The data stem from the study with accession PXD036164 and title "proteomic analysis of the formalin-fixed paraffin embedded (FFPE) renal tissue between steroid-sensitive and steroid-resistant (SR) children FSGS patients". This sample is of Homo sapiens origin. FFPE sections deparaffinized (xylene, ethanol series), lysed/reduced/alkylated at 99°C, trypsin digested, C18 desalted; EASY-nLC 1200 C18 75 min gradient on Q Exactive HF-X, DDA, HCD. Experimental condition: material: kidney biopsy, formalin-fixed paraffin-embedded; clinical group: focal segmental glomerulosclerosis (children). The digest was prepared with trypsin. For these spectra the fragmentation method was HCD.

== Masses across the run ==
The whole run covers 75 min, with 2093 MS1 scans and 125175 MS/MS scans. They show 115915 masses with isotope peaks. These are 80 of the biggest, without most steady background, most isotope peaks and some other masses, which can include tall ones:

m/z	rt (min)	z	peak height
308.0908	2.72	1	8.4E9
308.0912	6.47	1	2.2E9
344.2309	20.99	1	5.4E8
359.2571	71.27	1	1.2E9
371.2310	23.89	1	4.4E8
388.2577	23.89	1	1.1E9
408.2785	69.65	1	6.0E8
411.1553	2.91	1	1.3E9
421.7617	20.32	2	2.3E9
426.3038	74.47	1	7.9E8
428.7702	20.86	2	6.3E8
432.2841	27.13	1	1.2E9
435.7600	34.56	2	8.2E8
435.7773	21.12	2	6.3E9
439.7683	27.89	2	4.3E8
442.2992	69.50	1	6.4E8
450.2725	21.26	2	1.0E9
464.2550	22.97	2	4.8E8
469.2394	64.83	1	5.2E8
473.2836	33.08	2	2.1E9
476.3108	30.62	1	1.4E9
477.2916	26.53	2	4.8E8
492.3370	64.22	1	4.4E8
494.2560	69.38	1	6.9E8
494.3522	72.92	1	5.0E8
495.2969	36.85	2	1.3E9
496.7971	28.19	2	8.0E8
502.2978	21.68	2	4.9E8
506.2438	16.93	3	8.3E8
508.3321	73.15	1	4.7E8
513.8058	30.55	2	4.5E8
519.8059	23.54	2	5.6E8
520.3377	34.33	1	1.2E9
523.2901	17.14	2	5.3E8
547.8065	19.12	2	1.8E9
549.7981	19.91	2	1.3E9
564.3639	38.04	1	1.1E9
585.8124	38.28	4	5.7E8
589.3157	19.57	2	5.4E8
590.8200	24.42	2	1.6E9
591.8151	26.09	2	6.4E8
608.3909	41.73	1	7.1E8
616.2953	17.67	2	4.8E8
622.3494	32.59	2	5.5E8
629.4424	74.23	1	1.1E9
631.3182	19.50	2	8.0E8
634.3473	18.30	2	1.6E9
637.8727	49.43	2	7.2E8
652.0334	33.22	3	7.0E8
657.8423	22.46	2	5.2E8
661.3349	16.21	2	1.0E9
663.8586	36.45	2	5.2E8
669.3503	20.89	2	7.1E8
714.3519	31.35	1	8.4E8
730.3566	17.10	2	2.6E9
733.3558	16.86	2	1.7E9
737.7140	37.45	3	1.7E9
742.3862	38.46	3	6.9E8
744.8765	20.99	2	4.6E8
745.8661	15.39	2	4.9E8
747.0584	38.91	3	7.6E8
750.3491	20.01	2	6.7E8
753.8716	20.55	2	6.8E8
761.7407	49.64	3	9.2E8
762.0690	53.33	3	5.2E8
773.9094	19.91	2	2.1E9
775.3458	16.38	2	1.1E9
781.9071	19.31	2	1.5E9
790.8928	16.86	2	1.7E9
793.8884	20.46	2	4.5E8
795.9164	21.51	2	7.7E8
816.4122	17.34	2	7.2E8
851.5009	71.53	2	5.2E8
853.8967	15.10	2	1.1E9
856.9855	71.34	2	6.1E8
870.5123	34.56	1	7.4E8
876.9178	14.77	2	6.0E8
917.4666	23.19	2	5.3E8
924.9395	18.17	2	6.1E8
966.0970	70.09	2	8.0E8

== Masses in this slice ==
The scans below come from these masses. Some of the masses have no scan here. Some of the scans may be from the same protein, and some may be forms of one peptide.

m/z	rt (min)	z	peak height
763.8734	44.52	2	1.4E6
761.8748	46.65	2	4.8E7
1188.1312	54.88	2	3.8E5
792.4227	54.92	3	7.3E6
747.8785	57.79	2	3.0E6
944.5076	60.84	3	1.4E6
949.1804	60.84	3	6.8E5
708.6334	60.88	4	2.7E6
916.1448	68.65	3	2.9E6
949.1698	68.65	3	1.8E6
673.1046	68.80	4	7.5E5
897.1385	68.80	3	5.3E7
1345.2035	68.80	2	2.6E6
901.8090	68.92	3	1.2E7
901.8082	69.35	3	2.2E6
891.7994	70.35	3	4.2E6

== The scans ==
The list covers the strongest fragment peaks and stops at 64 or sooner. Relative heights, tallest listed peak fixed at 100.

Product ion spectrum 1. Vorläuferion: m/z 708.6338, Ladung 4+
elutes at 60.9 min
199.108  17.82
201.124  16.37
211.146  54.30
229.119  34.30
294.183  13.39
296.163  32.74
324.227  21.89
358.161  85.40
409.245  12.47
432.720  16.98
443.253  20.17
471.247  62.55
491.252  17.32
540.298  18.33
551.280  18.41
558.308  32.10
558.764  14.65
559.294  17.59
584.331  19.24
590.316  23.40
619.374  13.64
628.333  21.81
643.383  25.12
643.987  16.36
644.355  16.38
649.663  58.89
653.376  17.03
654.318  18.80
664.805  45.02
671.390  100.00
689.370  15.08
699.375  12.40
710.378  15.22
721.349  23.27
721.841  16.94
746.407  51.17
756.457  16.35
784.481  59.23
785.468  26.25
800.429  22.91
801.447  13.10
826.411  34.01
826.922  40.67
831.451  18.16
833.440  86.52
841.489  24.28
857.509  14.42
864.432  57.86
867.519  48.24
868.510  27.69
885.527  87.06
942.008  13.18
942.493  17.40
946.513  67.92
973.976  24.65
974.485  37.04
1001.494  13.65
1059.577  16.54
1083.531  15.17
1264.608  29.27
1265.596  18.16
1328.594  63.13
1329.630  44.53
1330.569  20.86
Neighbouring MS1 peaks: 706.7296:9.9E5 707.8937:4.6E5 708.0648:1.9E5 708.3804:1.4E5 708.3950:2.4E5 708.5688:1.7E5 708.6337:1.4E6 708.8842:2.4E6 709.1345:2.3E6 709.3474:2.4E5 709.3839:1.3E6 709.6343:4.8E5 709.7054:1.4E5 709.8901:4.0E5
Candidates, best first:
1) K(+14.02)AGWTIITPPTPIIPDDHPLWM(+15.99)SSK - 0.35
2) anything else - 0.65
Source protein: Glycine amidinotransferase, mitochondrial (GATM, P50440), if the peptide is right
Annotated peaks: internal TPP = 296.16, internal PII = 324.23, internal ITPP = 409.25, y7²⁺ = 432.72, b5-H2O = 540.30, y14³⁺ = 551.28, b5 = 558.31, y9²⁺ = 558.76, y17³⁺ = 649.66, b6-H2O = 653.38, y11²⁺ = 664.81, b6 = 671.39, y12²⁺ = 721.35, b7 = 784.48, y14²⁺ = 826.41, y7 = 864.43, b8-H2O = 867.52, b8-NH3 = 868.51, b8 = 885.53, y8 = 1001.49, y11-CH4SO = 1264.61, y11 = 1328.59

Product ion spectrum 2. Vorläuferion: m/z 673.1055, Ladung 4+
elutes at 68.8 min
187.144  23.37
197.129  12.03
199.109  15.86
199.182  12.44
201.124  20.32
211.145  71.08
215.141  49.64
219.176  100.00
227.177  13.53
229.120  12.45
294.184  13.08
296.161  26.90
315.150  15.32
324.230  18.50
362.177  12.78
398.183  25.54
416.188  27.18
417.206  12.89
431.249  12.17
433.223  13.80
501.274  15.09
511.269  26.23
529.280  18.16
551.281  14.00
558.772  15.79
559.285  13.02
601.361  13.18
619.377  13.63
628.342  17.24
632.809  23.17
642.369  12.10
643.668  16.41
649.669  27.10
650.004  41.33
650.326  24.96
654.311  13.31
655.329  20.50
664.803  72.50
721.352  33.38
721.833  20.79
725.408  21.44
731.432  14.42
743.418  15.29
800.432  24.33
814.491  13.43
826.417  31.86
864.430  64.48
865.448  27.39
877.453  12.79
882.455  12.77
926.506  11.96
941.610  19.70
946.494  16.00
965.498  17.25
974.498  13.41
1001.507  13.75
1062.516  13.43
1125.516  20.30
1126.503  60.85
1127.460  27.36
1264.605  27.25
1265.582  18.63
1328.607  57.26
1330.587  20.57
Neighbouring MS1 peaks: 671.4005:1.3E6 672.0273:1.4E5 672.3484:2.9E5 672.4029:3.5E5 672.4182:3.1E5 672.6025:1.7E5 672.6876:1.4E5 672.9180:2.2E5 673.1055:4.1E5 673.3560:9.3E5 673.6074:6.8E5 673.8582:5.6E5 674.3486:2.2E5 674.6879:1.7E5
Candidates, best first:
1) AGWTIITPPTPIIPDDHPLWM(+15.99)SSK - 0.90
Source protein: Glycine amidinotransferase, mitochondrial (GATM, P50440)
Annotated peaks: internal TPP = 296.16, b3 = 315.15, internal PII = 324.23, b4-H2O = 398.18, b4 = 416.19, b5-H2O = 511.27, b5 = 529.28, y14³⁺ = 551.28, y9²⁺ = 558.77, y11-CH4SO²⁺ = 632.81, b6 = 642.37, y17³⁺ = 649.67, y17³⁺+i = 650.00, y5 = 654.31, y11²⁺ = 664.80, y12²⁺ = 721.35, b7-H2O = 725.41, b7 = 743.42, y14²⁺ = 826.42, y7 = 864.43, y17-NH3²⁺ = 965.50, y8 = 1001.51, y11-CH4SO = 1264.61, y11 = 1328.61

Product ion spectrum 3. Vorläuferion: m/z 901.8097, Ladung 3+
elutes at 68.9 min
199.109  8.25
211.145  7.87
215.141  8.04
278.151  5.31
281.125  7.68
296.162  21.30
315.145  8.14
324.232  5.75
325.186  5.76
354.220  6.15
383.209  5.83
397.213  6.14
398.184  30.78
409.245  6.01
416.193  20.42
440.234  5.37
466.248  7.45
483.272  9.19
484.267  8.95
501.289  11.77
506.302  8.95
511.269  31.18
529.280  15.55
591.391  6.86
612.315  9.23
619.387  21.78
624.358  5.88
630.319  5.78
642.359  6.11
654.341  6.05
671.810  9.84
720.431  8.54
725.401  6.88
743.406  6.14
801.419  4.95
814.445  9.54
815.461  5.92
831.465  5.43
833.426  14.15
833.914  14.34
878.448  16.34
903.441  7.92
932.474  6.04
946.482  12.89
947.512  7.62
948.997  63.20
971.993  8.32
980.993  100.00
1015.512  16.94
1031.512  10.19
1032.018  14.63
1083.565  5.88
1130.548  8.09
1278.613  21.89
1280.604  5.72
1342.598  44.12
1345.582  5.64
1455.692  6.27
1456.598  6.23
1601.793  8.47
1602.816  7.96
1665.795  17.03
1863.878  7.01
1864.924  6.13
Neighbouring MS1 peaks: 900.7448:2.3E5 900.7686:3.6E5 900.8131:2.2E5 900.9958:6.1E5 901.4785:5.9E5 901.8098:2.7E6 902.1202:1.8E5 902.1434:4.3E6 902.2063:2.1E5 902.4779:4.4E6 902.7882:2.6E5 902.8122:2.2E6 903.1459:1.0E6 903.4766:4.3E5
Candidates, best first: unassigned

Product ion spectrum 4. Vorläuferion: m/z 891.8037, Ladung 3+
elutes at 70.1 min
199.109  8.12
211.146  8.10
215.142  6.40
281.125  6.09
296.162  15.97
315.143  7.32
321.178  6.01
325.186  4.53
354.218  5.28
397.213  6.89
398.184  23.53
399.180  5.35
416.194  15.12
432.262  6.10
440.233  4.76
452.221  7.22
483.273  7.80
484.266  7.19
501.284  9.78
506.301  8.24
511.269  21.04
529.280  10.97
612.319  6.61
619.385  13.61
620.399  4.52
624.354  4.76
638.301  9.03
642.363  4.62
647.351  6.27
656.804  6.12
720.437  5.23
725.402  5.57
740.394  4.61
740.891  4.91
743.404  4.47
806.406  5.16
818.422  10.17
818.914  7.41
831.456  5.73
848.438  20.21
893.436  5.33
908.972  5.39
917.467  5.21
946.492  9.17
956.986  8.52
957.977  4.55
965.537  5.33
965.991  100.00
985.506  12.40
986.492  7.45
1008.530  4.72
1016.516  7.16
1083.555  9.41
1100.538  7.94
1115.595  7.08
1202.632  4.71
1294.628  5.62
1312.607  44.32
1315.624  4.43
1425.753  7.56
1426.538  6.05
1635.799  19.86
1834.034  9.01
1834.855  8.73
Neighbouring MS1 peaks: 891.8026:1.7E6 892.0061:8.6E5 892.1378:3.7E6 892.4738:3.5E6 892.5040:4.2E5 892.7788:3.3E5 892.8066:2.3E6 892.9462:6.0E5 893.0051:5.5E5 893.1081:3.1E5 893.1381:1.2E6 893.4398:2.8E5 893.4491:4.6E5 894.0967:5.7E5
Against scan 2, the neutral mass is about 16.00 Da lighter. Recurring here: scan 2's b3, b4, b5, b6 and b7. Moved by the same mass, divided by the ion's charge: that scan's y5 to 638.30, y7 to 848.44, y8 to 985.51, y11 to 1312.61, y11²⁺ to 656.80.
Candidates, best first:
1) AGWTIITPPTPIIPDDHPLWMSSK - 0.99
Source protein: Glycine amidinotransferase, mitochondrial (GATM, P50440)
Annotated peaks: internal TP = 199.11, internal PI = 211.15, internal TI = 215.14, internal TPP = 296.16, b3 = 315.14, y3 = 321.18, internal TPPT = 397.21, b4-H2O = 398.18, b4 = 416.19, y4 = 452.22, a5 = 501.28, internal PPTPI = 506.30, b5-H2O = 511.27, b5 = 529.28, internal PPTPII = 619.39, b6-H2O = 624.35, y5 = 638.30, b6 = 642.36, y11²⁺ = 656.80, b7-H2O = 725.40, b7 = 743.40, y14²⁺ = 818.42, y7 = 848.44, y16²⁺ = 917.47, y17-H2O²⁺ = 956.99, y17²⁺ = 965.99, y8 = 985.51, y18²⁺ = 1016.52, y9 = 1100.54, y11 = 1312.61, y14 = 1635.80

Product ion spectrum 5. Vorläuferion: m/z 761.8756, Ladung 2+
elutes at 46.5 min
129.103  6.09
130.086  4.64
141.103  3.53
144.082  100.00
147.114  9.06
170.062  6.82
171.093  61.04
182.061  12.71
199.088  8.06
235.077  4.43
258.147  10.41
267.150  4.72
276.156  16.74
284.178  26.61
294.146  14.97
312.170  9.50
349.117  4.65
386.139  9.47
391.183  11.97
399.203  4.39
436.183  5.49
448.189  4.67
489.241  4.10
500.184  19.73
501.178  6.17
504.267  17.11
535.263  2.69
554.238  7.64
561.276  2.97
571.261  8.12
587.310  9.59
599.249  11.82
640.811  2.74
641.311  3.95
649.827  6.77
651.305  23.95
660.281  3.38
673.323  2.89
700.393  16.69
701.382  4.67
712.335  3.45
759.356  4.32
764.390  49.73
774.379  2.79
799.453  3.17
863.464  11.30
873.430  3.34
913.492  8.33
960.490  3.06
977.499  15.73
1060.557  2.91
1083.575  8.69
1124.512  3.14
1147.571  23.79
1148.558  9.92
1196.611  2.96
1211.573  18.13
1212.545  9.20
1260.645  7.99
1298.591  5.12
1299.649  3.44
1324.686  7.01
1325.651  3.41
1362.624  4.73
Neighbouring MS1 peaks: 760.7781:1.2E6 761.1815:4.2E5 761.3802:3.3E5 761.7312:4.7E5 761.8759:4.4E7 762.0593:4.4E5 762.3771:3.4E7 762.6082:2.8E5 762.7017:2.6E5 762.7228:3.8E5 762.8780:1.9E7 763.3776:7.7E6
Candidates, best first:
1) (+27.99)-WLSMNVLM(+15.99)LDEK - 0.90
Source protein: Glycine amidinotransferase, mitochondrial (GATM, P50440)
Annotated peaks: y1-H2O = 129.10, y1-NH3 = 130.09, y1 = 147.11, y2-H2O = 258.15, y2 = 276.16, y3 = 391.18, internal LM(+15.99)LD = 489.24, y4 = 504.27, y5-CH4SO = 587.31, y5 = 651.31, b5 = 660.28, y6-CH4SO = 700.39, b6 = 759.36, y6 = 764.39, y7 = 863.46, y8 = 977.50

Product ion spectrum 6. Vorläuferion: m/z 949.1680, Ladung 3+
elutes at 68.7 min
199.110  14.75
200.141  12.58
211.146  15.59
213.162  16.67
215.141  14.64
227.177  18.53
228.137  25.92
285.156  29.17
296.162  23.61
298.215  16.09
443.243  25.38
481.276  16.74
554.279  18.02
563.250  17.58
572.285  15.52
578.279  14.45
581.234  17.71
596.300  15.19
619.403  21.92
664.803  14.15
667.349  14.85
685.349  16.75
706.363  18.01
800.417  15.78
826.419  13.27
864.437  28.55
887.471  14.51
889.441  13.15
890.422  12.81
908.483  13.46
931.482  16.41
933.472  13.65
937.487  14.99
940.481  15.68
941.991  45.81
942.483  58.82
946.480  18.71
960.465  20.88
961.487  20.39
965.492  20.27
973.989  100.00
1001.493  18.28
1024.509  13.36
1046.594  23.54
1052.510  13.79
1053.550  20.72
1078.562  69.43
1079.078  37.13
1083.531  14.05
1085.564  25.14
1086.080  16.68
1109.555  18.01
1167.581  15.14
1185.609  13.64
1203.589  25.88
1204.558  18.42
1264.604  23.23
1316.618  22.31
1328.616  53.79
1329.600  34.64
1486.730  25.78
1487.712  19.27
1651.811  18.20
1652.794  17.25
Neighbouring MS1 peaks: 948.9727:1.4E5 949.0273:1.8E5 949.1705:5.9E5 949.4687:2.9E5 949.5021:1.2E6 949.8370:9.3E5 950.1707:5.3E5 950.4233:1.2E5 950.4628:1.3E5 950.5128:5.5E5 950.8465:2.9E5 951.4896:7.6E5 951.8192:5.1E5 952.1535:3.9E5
Candidates, best first:
1) K(+27.99)AGWTIITPPTPIIPDDHPLWM(+15.99)SSK - 0.40
2) anything else - 0.60
Source protein: Glycine amidinotransferase, mitochondrial (GATM, P50440), if the peptide is right
Annotated peaks: a2 = 200.14, b2 = 228.14, b3 = 285.16, internal TPP = 296.16, b5-H2O = 554.28, b5 = 572.29, y11²⁺ = 664.80, b6-H2O = 667.35, y14²⁺ = 826.42, y7 = 864.44, y8-CH4SO = 937.49, y17-CH4SO²⁺ = 941.99, y17-NH3²⁺ = 965.49, y17²⁺ = 973.99, y8 = 1001.49, y18²⁺ = 1024.51, y11-CH4SO = 1264.60, y11 = 1328.62, y14 = 1651.81

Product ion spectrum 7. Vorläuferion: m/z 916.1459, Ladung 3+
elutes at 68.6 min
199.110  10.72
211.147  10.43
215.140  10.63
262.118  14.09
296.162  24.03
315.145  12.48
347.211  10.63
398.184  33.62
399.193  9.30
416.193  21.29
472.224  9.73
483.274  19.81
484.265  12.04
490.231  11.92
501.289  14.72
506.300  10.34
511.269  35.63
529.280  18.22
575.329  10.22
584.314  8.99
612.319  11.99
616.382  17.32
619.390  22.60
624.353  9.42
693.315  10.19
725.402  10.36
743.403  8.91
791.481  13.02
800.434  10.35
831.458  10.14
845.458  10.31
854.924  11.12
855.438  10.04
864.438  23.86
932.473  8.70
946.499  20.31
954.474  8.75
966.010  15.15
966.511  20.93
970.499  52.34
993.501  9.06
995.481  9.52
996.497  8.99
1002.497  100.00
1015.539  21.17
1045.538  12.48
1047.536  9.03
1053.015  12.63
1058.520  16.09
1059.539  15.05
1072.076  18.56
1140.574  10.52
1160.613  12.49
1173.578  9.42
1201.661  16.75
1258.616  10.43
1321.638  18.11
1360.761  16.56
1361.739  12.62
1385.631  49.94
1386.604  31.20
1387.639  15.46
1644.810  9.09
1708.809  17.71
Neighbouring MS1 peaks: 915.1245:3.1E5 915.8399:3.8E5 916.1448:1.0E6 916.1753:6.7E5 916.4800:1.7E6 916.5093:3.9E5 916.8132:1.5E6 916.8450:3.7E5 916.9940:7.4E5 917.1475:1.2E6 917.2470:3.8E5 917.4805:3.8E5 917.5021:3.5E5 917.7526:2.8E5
Candidates, best first:
1) AGWTIITPPTPIIPDDH(+57.02)PLWM(+15.99)SSK - 0.35
2) anything else - 0.65
Source protein: Glycine amidinotransferase, mitochondrial (GATM, P50440), if the peptide is right
Annotated peaks: internal TPP = 296.16, b3 = 315.15, b4-H2O = 398.18, b4 = 416.19, internal PPTPI = 506.30, b5-H2O = 511.27, b5 = 529.28, b6-H2O = 624.35, y11²⁺ = 693.32, b7-H2O = 725.40, b7 = 743.40, y7-CH4SO = 800.43, y14²⁺ = 854.92, y7 = 864.44, y17-CH4SO²⁺ = 970.50, y17-H2O²⁺ = 993.50, y17²⁺ = 1002.50, y18²⁺ = 1053.02, y8 = 1058.52, y11 = 1385.63, y14 = 1708.81

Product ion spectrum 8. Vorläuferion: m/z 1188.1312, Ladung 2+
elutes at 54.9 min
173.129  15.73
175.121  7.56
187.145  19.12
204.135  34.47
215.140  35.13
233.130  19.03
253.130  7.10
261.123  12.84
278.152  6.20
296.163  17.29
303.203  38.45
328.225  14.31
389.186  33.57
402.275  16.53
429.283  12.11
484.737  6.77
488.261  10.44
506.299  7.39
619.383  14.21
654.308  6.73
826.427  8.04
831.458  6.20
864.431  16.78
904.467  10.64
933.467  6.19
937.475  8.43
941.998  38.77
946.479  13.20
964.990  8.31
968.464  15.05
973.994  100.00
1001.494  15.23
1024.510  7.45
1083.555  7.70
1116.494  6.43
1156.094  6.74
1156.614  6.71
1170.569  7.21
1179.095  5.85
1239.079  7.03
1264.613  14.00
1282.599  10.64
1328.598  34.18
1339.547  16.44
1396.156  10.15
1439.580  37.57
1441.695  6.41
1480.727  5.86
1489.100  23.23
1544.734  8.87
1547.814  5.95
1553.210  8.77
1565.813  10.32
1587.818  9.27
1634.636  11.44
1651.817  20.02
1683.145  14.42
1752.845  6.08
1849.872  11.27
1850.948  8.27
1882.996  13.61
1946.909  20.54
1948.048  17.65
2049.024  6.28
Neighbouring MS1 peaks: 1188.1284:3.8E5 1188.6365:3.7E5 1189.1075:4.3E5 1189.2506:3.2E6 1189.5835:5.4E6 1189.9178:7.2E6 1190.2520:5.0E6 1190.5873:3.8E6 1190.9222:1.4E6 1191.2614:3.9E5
Compared with scan 2, this peptide measures about 314.15 Da lighter. The peaks in common include that scan's y7, y8, y11 and y14²⁺. Moved by the same mass: scan 2's b5 to 215.14 (b2 here), b6 to 328.23 (b3 here).
Candidates, best first:
1) TIITPPTPIIPDDHPLWM(+15.99)SSK - 0.90
2) TIITPPTPIIPDDHP(+15.99)LWMSSK - 0.05
Localization is not certain.
Source protein: Glycine amidinotransferase, mitochondrial (GATM, P50440)
Annotated peaks (best match): a2 = 187.15, b2 = 215.14, internal TPP-H2O = 278.15, internal TPP = 296.16, b3 = 328.23, internal PPTPI = 506.30, internal PPTPII = 619.38, y14²⁺ = 826.43, y7 = 864.43, y17-CH4SO²⁺ = 942.00, y17-H2O²⁺ = 964.99, y17²⁺ = 973.99, y8 = 1001.49, y18²⁺ = 1024.51, y11 = 1328.60, y12 = 1441.70, y14-CH4SO = 1587.82, y14 = 1651.82, y15 = 1752.85

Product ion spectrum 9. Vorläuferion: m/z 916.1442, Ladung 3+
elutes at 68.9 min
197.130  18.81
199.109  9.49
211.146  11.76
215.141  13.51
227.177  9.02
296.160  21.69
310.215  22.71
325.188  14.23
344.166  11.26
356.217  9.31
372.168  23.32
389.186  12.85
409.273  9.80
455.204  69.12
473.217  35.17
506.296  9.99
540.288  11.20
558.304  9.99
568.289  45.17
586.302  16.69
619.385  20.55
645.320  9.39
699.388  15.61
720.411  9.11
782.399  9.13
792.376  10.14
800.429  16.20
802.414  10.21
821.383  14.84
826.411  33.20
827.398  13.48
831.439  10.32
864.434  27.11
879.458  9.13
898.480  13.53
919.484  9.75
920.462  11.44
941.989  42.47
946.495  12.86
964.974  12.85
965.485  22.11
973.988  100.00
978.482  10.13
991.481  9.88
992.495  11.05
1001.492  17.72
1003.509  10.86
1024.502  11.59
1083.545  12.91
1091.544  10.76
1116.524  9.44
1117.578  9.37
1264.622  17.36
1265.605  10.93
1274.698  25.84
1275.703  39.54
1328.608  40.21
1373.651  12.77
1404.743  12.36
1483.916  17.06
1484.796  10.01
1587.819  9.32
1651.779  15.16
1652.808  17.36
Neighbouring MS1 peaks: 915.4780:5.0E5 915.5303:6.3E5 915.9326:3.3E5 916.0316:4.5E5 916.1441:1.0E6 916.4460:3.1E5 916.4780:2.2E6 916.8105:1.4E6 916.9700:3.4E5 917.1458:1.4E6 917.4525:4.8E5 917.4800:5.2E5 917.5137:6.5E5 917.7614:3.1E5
Candidates, best first:
1) (+57.02)-AGWTIITPPTPIIPDDHPLWM(+15.99)SSK - 0.35
2) anything else - 0.65
Source protein: Glycine amidinotransferase, mitochondrial (GATM, P50440), if the peptide is right
Annotated peaks: internal TI-H2O = 197.13, internal TP = 199.11, internal PI = 211.15, internal TI = 215.14, internal II = 227.18, internal TPP = 296.16, a3 = 344.17, b3 = 372.17, b4-H2O = 455.20, b4 = 473.22, internal PPTPI = 506.30, a5 = 558.30, b5-H2O = 568.29, b5 = 586.30, internal PPTPII = 619.39, b6 = 699.39, b7 = 800.43, y14²⁺ = 826.41, y7 = 864.43, b8-H2O = 879.46, b17²⁺ = 941.99, y17-H2O²⁺ = 964.97, y17-NH3²⁺ = 965.49, y17²⁺ = 973.99, y8 = 1001.49, y18²⁺ = 1024.50, y9 = 1116.52, y11 = 1328.61, y14-CH4SO = 1587.82

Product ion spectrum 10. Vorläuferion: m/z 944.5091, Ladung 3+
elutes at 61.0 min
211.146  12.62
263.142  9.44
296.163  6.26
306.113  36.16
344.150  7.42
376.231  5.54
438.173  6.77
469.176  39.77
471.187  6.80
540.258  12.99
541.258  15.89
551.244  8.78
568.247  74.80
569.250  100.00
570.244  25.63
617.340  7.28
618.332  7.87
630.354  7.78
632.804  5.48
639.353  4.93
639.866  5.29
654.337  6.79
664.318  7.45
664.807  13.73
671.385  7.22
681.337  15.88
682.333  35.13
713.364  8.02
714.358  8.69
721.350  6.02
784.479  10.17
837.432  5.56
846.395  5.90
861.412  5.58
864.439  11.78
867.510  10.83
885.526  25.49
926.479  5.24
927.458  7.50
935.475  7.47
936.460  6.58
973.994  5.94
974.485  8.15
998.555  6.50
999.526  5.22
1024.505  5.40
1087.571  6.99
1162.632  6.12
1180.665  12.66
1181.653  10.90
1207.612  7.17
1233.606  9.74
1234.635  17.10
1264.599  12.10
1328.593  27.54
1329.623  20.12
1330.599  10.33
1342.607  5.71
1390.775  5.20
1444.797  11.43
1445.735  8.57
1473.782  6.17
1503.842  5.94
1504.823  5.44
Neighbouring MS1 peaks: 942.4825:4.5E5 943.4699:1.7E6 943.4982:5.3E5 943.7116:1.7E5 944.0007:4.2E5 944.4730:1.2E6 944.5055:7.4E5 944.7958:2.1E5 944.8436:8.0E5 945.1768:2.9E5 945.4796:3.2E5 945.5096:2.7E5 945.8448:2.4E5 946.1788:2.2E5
Candidates, best first:
1) K(+14.02)AGWTIITPPTPIIPDDHPLWM(+15.99)SSK - 0.35
2) anything else - 0.65
Source protein: Glycine amidinotransferase, mitochondrial (GATM, P50440), if the peptide is right
Annotated peaks: b12-H2O²⁺ = 630.35, y11-CH4SO²⁺ = 632.80, y11²⁺ = 664.81, b6 = 671.39, y12²⁺ = 721.35, b7 = 784.48, y7 = 864.44, b8-H2O = 867.51, b8 = 885.53, y17²⁺ = 973.99, y18²⁺ = 1024.51, b11 = 1180.67, y11-CH4SO = 1264.60, y11 = 1328.59

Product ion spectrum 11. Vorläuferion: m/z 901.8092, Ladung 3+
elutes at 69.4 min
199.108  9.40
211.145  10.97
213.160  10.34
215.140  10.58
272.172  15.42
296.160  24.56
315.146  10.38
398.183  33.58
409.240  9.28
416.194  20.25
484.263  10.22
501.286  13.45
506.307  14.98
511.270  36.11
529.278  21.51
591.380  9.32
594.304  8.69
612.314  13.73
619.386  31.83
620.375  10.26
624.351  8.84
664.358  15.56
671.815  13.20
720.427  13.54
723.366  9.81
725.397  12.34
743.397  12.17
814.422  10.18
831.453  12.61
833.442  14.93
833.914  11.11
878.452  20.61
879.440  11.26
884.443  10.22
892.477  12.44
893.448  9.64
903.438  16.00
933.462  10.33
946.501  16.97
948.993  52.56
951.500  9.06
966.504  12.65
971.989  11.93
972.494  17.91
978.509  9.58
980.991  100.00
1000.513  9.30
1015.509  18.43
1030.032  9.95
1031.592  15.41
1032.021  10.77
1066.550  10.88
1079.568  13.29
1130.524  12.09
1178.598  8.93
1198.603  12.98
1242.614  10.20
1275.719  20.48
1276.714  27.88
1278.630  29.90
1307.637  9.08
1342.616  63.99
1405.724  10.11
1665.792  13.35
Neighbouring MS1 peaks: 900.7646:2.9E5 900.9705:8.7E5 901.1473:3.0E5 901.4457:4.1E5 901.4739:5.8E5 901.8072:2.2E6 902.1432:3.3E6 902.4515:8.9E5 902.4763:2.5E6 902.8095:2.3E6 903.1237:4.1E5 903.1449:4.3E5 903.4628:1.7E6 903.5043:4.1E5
Candidates, best first: no reliable match

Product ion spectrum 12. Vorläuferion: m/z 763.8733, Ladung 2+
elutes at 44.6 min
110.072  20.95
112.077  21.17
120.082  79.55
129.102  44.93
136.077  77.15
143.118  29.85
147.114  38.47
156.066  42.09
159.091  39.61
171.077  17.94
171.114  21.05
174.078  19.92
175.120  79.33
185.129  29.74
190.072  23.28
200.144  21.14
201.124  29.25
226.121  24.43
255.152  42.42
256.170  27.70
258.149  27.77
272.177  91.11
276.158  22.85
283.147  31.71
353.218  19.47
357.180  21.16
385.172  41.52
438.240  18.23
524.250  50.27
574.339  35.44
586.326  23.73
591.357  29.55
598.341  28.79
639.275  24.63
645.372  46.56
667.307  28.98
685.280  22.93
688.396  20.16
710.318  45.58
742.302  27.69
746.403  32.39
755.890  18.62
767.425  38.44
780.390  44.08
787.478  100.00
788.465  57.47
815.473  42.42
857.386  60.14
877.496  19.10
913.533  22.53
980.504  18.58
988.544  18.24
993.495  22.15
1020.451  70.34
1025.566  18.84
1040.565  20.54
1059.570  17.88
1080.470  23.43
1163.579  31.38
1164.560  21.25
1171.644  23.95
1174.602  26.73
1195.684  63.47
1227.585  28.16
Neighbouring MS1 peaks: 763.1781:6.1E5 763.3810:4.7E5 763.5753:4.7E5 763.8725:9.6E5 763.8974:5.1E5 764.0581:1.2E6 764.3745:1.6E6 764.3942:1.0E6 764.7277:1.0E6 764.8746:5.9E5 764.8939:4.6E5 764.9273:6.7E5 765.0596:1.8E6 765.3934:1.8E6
Candidates, best first:
1) WLSM(+15.99)NVLM(+31.99)LDEK - 0.40
2) anything else - 0.60
Source protein: Glycine amidinotransferase, mitochondrial (GATM, P50440), if the peptide is right
Annotated peaks: y1-H2O = 129.10, y1 = 147.11, immonium W = 159.09, y2-H2O = 258.15, a2 = 272.18, y2 = 276.16, y5 = 667.31, y6 = 780.39, y8 = 993.50, y10-CH4SO = 1163.58, y10 = 1227.59

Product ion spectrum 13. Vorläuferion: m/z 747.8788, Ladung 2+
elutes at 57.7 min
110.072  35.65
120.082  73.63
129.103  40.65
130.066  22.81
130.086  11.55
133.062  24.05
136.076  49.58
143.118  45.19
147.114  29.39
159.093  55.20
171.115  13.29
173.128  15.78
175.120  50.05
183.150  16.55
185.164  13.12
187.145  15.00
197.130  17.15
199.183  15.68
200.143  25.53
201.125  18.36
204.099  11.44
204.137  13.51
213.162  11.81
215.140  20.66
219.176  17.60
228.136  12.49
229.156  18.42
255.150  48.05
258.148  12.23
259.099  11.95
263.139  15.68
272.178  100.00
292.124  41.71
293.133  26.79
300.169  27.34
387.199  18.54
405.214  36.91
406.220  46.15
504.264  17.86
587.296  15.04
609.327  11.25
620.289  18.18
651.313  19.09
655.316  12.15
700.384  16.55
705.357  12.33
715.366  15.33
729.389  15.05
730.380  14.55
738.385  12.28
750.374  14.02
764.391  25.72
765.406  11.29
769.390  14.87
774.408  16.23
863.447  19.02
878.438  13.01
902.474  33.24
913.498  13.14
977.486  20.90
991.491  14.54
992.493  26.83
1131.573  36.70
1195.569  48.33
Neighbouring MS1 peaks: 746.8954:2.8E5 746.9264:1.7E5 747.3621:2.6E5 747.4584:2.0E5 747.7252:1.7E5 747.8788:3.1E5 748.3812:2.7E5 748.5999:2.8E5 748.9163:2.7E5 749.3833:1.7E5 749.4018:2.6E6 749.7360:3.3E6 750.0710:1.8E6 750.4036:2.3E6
Relative to scan 5, the neutral mass is about 27.99 Da lighter. Recurring here: scan 5's y1, y4, y5, y6, y7 and y8.
Candidates, best first:
1) WLSMNVLM(+15.99)LDEK - 0.99
Source protein: Glycine amidinotransferase, mitochondrial (GATM, P50440)
Annotated peaks: y1-H2O = 129.10, y1-NH3 = 130.09, y1 = 147.11, immonium W = 159.09, y2-H2O = 258.15, a2 = 272.18, b2 = 300.17, b3 = 387.20, y4 = 504.26, y5 = 651.31, y6-CH4SO = 700.38, y6 = 764.39, y7 = 863.45, y8-CH4SO = 913.50, y8 = 977.49, b8 = 991.49, y10-CH4SO = 1131.57, y10 = 1195.57

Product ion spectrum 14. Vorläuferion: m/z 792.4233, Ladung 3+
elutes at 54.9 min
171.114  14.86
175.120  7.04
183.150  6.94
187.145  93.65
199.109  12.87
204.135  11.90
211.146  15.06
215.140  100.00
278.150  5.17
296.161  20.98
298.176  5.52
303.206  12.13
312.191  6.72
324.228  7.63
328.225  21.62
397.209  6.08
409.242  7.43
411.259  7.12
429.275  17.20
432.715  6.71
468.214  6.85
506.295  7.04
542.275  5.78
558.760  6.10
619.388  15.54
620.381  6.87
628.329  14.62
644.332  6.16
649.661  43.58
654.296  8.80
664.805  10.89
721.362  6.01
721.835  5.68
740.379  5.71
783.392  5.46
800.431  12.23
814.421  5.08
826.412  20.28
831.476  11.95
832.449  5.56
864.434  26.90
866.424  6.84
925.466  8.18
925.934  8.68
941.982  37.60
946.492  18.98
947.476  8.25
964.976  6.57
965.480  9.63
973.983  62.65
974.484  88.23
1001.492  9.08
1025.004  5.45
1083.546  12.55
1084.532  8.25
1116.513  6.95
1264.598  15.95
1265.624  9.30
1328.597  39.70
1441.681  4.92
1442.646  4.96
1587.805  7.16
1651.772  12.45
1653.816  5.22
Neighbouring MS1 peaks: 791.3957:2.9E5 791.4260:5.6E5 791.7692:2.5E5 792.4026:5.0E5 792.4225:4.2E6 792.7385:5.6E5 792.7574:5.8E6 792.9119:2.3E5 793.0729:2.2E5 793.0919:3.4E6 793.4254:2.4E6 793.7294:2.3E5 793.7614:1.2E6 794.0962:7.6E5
Same neutral mass as scan 8, at another charge and at about the same time. Shared peaks include that scan's b2, b3, y7, y8, y11, y12, y14²⁺ and y17²⁺.
Candidates, best first:
1) TIITPPTPIIPDDHPLWM(+15.99)SSK - 0.99
Source protein: Glycine amidinotransferase, mitochondrial (GATM, P50440)
Annotated peaks: internal TP-CO = 171.11, internal PI-CO = 183.15, a2 = 187.15, internal TP = 199.11, internal PI = 211.15, b2 = 215.14, internal TPP-H2O = 278.15, internal TPP = 296.16, internal ITP = 312.19, internal PII = 324.23, b3 = 328.23, internal TPPT = 397.21, b4-H2O = 411.26, b4 = 429.28, y7²⁺ = 432.72, y4 = 468.21, y9²⁺ = 558.76, internal PPTPII = 619.39, y5 = 654.30, y11²⁺ = 664.81, y7-CH4SO = 800.43, y14²⁺ = 826.41, y7 = 864.43, y16²⁺ = 925.47, y17-H2O²⁺ = 964.98, y17-NH3²⁺ = 965.48, y17²⁺ = 973.98, y17²⁺+i = 974.48, y8 = 1001.49, y9 = 1116.51, y11-CH4SO = 1264.60, y11 = 1328.60, y12 = 1441.68

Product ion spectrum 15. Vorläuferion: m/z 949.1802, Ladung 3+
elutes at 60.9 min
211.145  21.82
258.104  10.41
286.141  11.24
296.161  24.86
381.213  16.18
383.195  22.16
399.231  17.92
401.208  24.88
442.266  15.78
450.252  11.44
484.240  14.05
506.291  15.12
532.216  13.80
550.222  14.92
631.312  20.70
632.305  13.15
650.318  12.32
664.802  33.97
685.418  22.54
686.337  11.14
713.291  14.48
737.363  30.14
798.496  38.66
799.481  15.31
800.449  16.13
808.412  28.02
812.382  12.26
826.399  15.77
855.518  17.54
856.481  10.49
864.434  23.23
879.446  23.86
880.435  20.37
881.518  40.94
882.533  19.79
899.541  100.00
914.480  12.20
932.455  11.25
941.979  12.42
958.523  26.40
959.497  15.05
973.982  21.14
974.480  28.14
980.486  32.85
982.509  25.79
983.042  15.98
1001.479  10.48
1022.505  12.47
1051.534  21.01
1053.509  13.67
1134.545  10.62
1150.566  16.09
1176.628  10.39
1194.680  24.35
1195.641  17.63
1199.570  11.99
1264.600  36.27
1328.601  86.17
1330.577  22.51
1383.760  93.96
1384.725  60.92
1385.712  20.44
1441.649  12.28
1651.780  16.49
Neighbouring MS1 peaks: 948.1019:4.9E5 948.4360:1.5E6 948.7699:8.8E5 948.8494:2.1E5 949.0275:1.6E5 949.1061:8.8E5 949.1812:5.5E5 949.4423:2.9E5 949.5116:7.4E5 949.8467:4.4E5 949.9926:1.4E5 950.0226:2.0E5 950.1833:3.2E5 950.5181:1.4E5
Candidates, best first:
1) K(+28.03)AGWTIITPPTPIIPDDHPLWM(+15.99)SSK - 0.35
2) anything else - 0.65
Source protein: Glycine amidinotransferase, mitochondrial (GATM, P50440), if the peptide is right
Annotated peaks: b2-NH3 = 211.15, internal TPP = 296.16, y11²⁺ = 664.80, b7 = 798.50, b15-NH3²⁺ = 799.48, y14²⁺ = 826.40, b16-H2O²⁺ = 856.48, y7 = 864.43, b8-H2O = 881.52, b8 = 899.54, y17²⁺ = 973.98, y17²⁺+i = 974.48, b18-NH3²⁺ = 983.04, y8 = 1001.48, b11 = 1194.68, y11-CH4SO = 1264.60, y11 = 1328.60

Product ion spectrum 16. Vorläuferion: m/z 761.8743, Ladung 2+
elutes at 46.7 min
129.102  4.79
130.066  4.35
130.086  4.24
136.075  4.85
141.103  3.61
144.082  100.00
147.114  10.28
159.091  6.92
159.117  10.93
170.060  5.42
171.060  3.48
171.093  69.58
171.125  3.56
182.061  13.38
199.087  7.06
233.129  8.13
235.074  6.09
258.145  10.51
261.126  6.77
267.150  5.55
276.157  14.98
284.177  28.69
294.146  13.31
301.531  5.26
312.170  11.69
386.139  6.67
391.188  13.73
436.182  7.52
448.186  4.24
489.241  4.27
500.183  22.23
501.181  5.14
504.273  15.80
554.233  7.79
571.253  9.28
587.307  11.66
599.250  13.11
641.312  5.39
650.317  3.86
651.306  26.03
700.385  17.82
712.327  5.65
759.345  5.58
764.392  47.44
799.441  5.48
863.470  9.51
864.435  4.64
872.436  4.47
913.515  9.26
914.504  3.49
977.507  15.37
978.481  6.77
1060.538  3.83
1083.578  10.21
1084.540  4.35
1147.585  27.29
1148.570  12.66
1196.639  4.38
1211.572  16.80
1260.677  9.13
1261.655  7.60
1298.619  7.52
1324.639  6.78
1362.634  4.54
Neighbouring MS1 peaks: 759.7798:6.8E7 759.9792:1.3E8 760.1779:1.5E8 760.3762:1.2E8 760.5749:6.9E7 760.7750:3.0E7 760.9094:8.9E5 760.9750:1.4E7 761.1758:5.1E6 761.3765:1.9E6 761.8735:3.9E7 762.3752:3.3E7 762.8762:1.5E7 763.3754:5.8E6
The same precursor as scan 5 and at about the same time. Shared peaks include that scan's y1, y2, y3, y4, y5, y6, y7 and y8.
Candidates, best first:
1) (+27.99)-WLSMNVLM(+15.99)LDEK - 0.90
Source protein: Glycine amidinotransferase, mitochondrial (GATM, P50440)
Annotated peaks: y1-H2O = 129.10, y1-NH3 = 130.09, y1 = 147.11, immonium W = 159.09, y2-H2O = 258.15, y2 = 276.16, y3 = 391.19, internal LM(+15.99)LD = 489.24, y4 = 504.27, y5-CH4SO = 587.31, y5 = 651.31, b6 = 759.35, y6 = 764.39, y7 = 863.47, b7 = 872.44, y8 = 977.51

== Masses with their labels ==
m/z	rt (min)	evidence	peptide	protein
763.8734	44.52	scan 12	WLSM(+15.99)NVLM(+31.99)LDEK (only a guess)	GATM, if the peptide is right
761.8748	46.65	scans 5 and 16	(+27.99)-WLSMNVLM(+15.99)LDEK	GATM
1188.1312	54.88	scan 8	TIITPPTPIIPDDHPLWM(+15.99)SSK (site uncertain)	GATM
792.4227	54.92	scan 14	TIITPPTPIIPDDHPLWM(+15.99)SSK	GATM
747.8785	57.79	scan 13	WLSMNVLM(+15.99)LDEK	GATM
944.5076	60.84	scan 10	K(+14.02)AGWTIITPPTPIIPDDHPLWM(+15.99)SSK (only a guess)	GATM, if the peptide is right
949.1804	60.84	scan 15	K(+28.03)AGWTIITPPTPIIPDDHPLWM(+15.99)SSK (only a guess)	GATM, if the peptide is right
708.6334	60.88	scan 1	K(+14.02)AGWTIITPPTPIIPDDHPLWM(+15.99)SSK (only a guess)	GATM, if the peptide is right
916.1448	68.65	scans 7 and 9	(+57.02)-AGWTIITPPTPIIPDDHPLWM(+15.99)SSK (only a guess)	GATM, if the peptide is right
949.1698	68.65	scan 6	K(+27.99)AGWTIITPPTPIIPDDHPLWM(+15.99)SSK (only a guess)	GATM, if the peptide is right
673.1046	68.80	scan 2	AGWTIITPPTPIIPDDHPLWM(+15.99)SSK	GATM
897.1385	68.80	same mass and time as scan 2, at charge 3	AGWTIITPPTPIIPDDHPLWM(+15.99)SSK	GATM
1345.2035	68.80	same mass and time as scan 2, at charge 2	AGWTIITPPTPIIPDDHPLWM(+15.99)SSK	GATM
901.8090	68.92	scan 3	not assigned	-
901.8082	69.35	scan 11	not assigned	-
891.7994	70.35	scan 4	AGWTIITPPTPIIPDDHPLWMSSK	GATM

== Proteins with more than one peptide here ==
- Scans 2, 4, 5, 8, 13, 14 and 16: 3 peptides of Glycine amidinotransferase, mitochondrial (GATM, P50440). These scans cover residues 333-368 of its 423 residues. Scans 1, 6, 7, 9, 10, 12 and 15 may belong here too.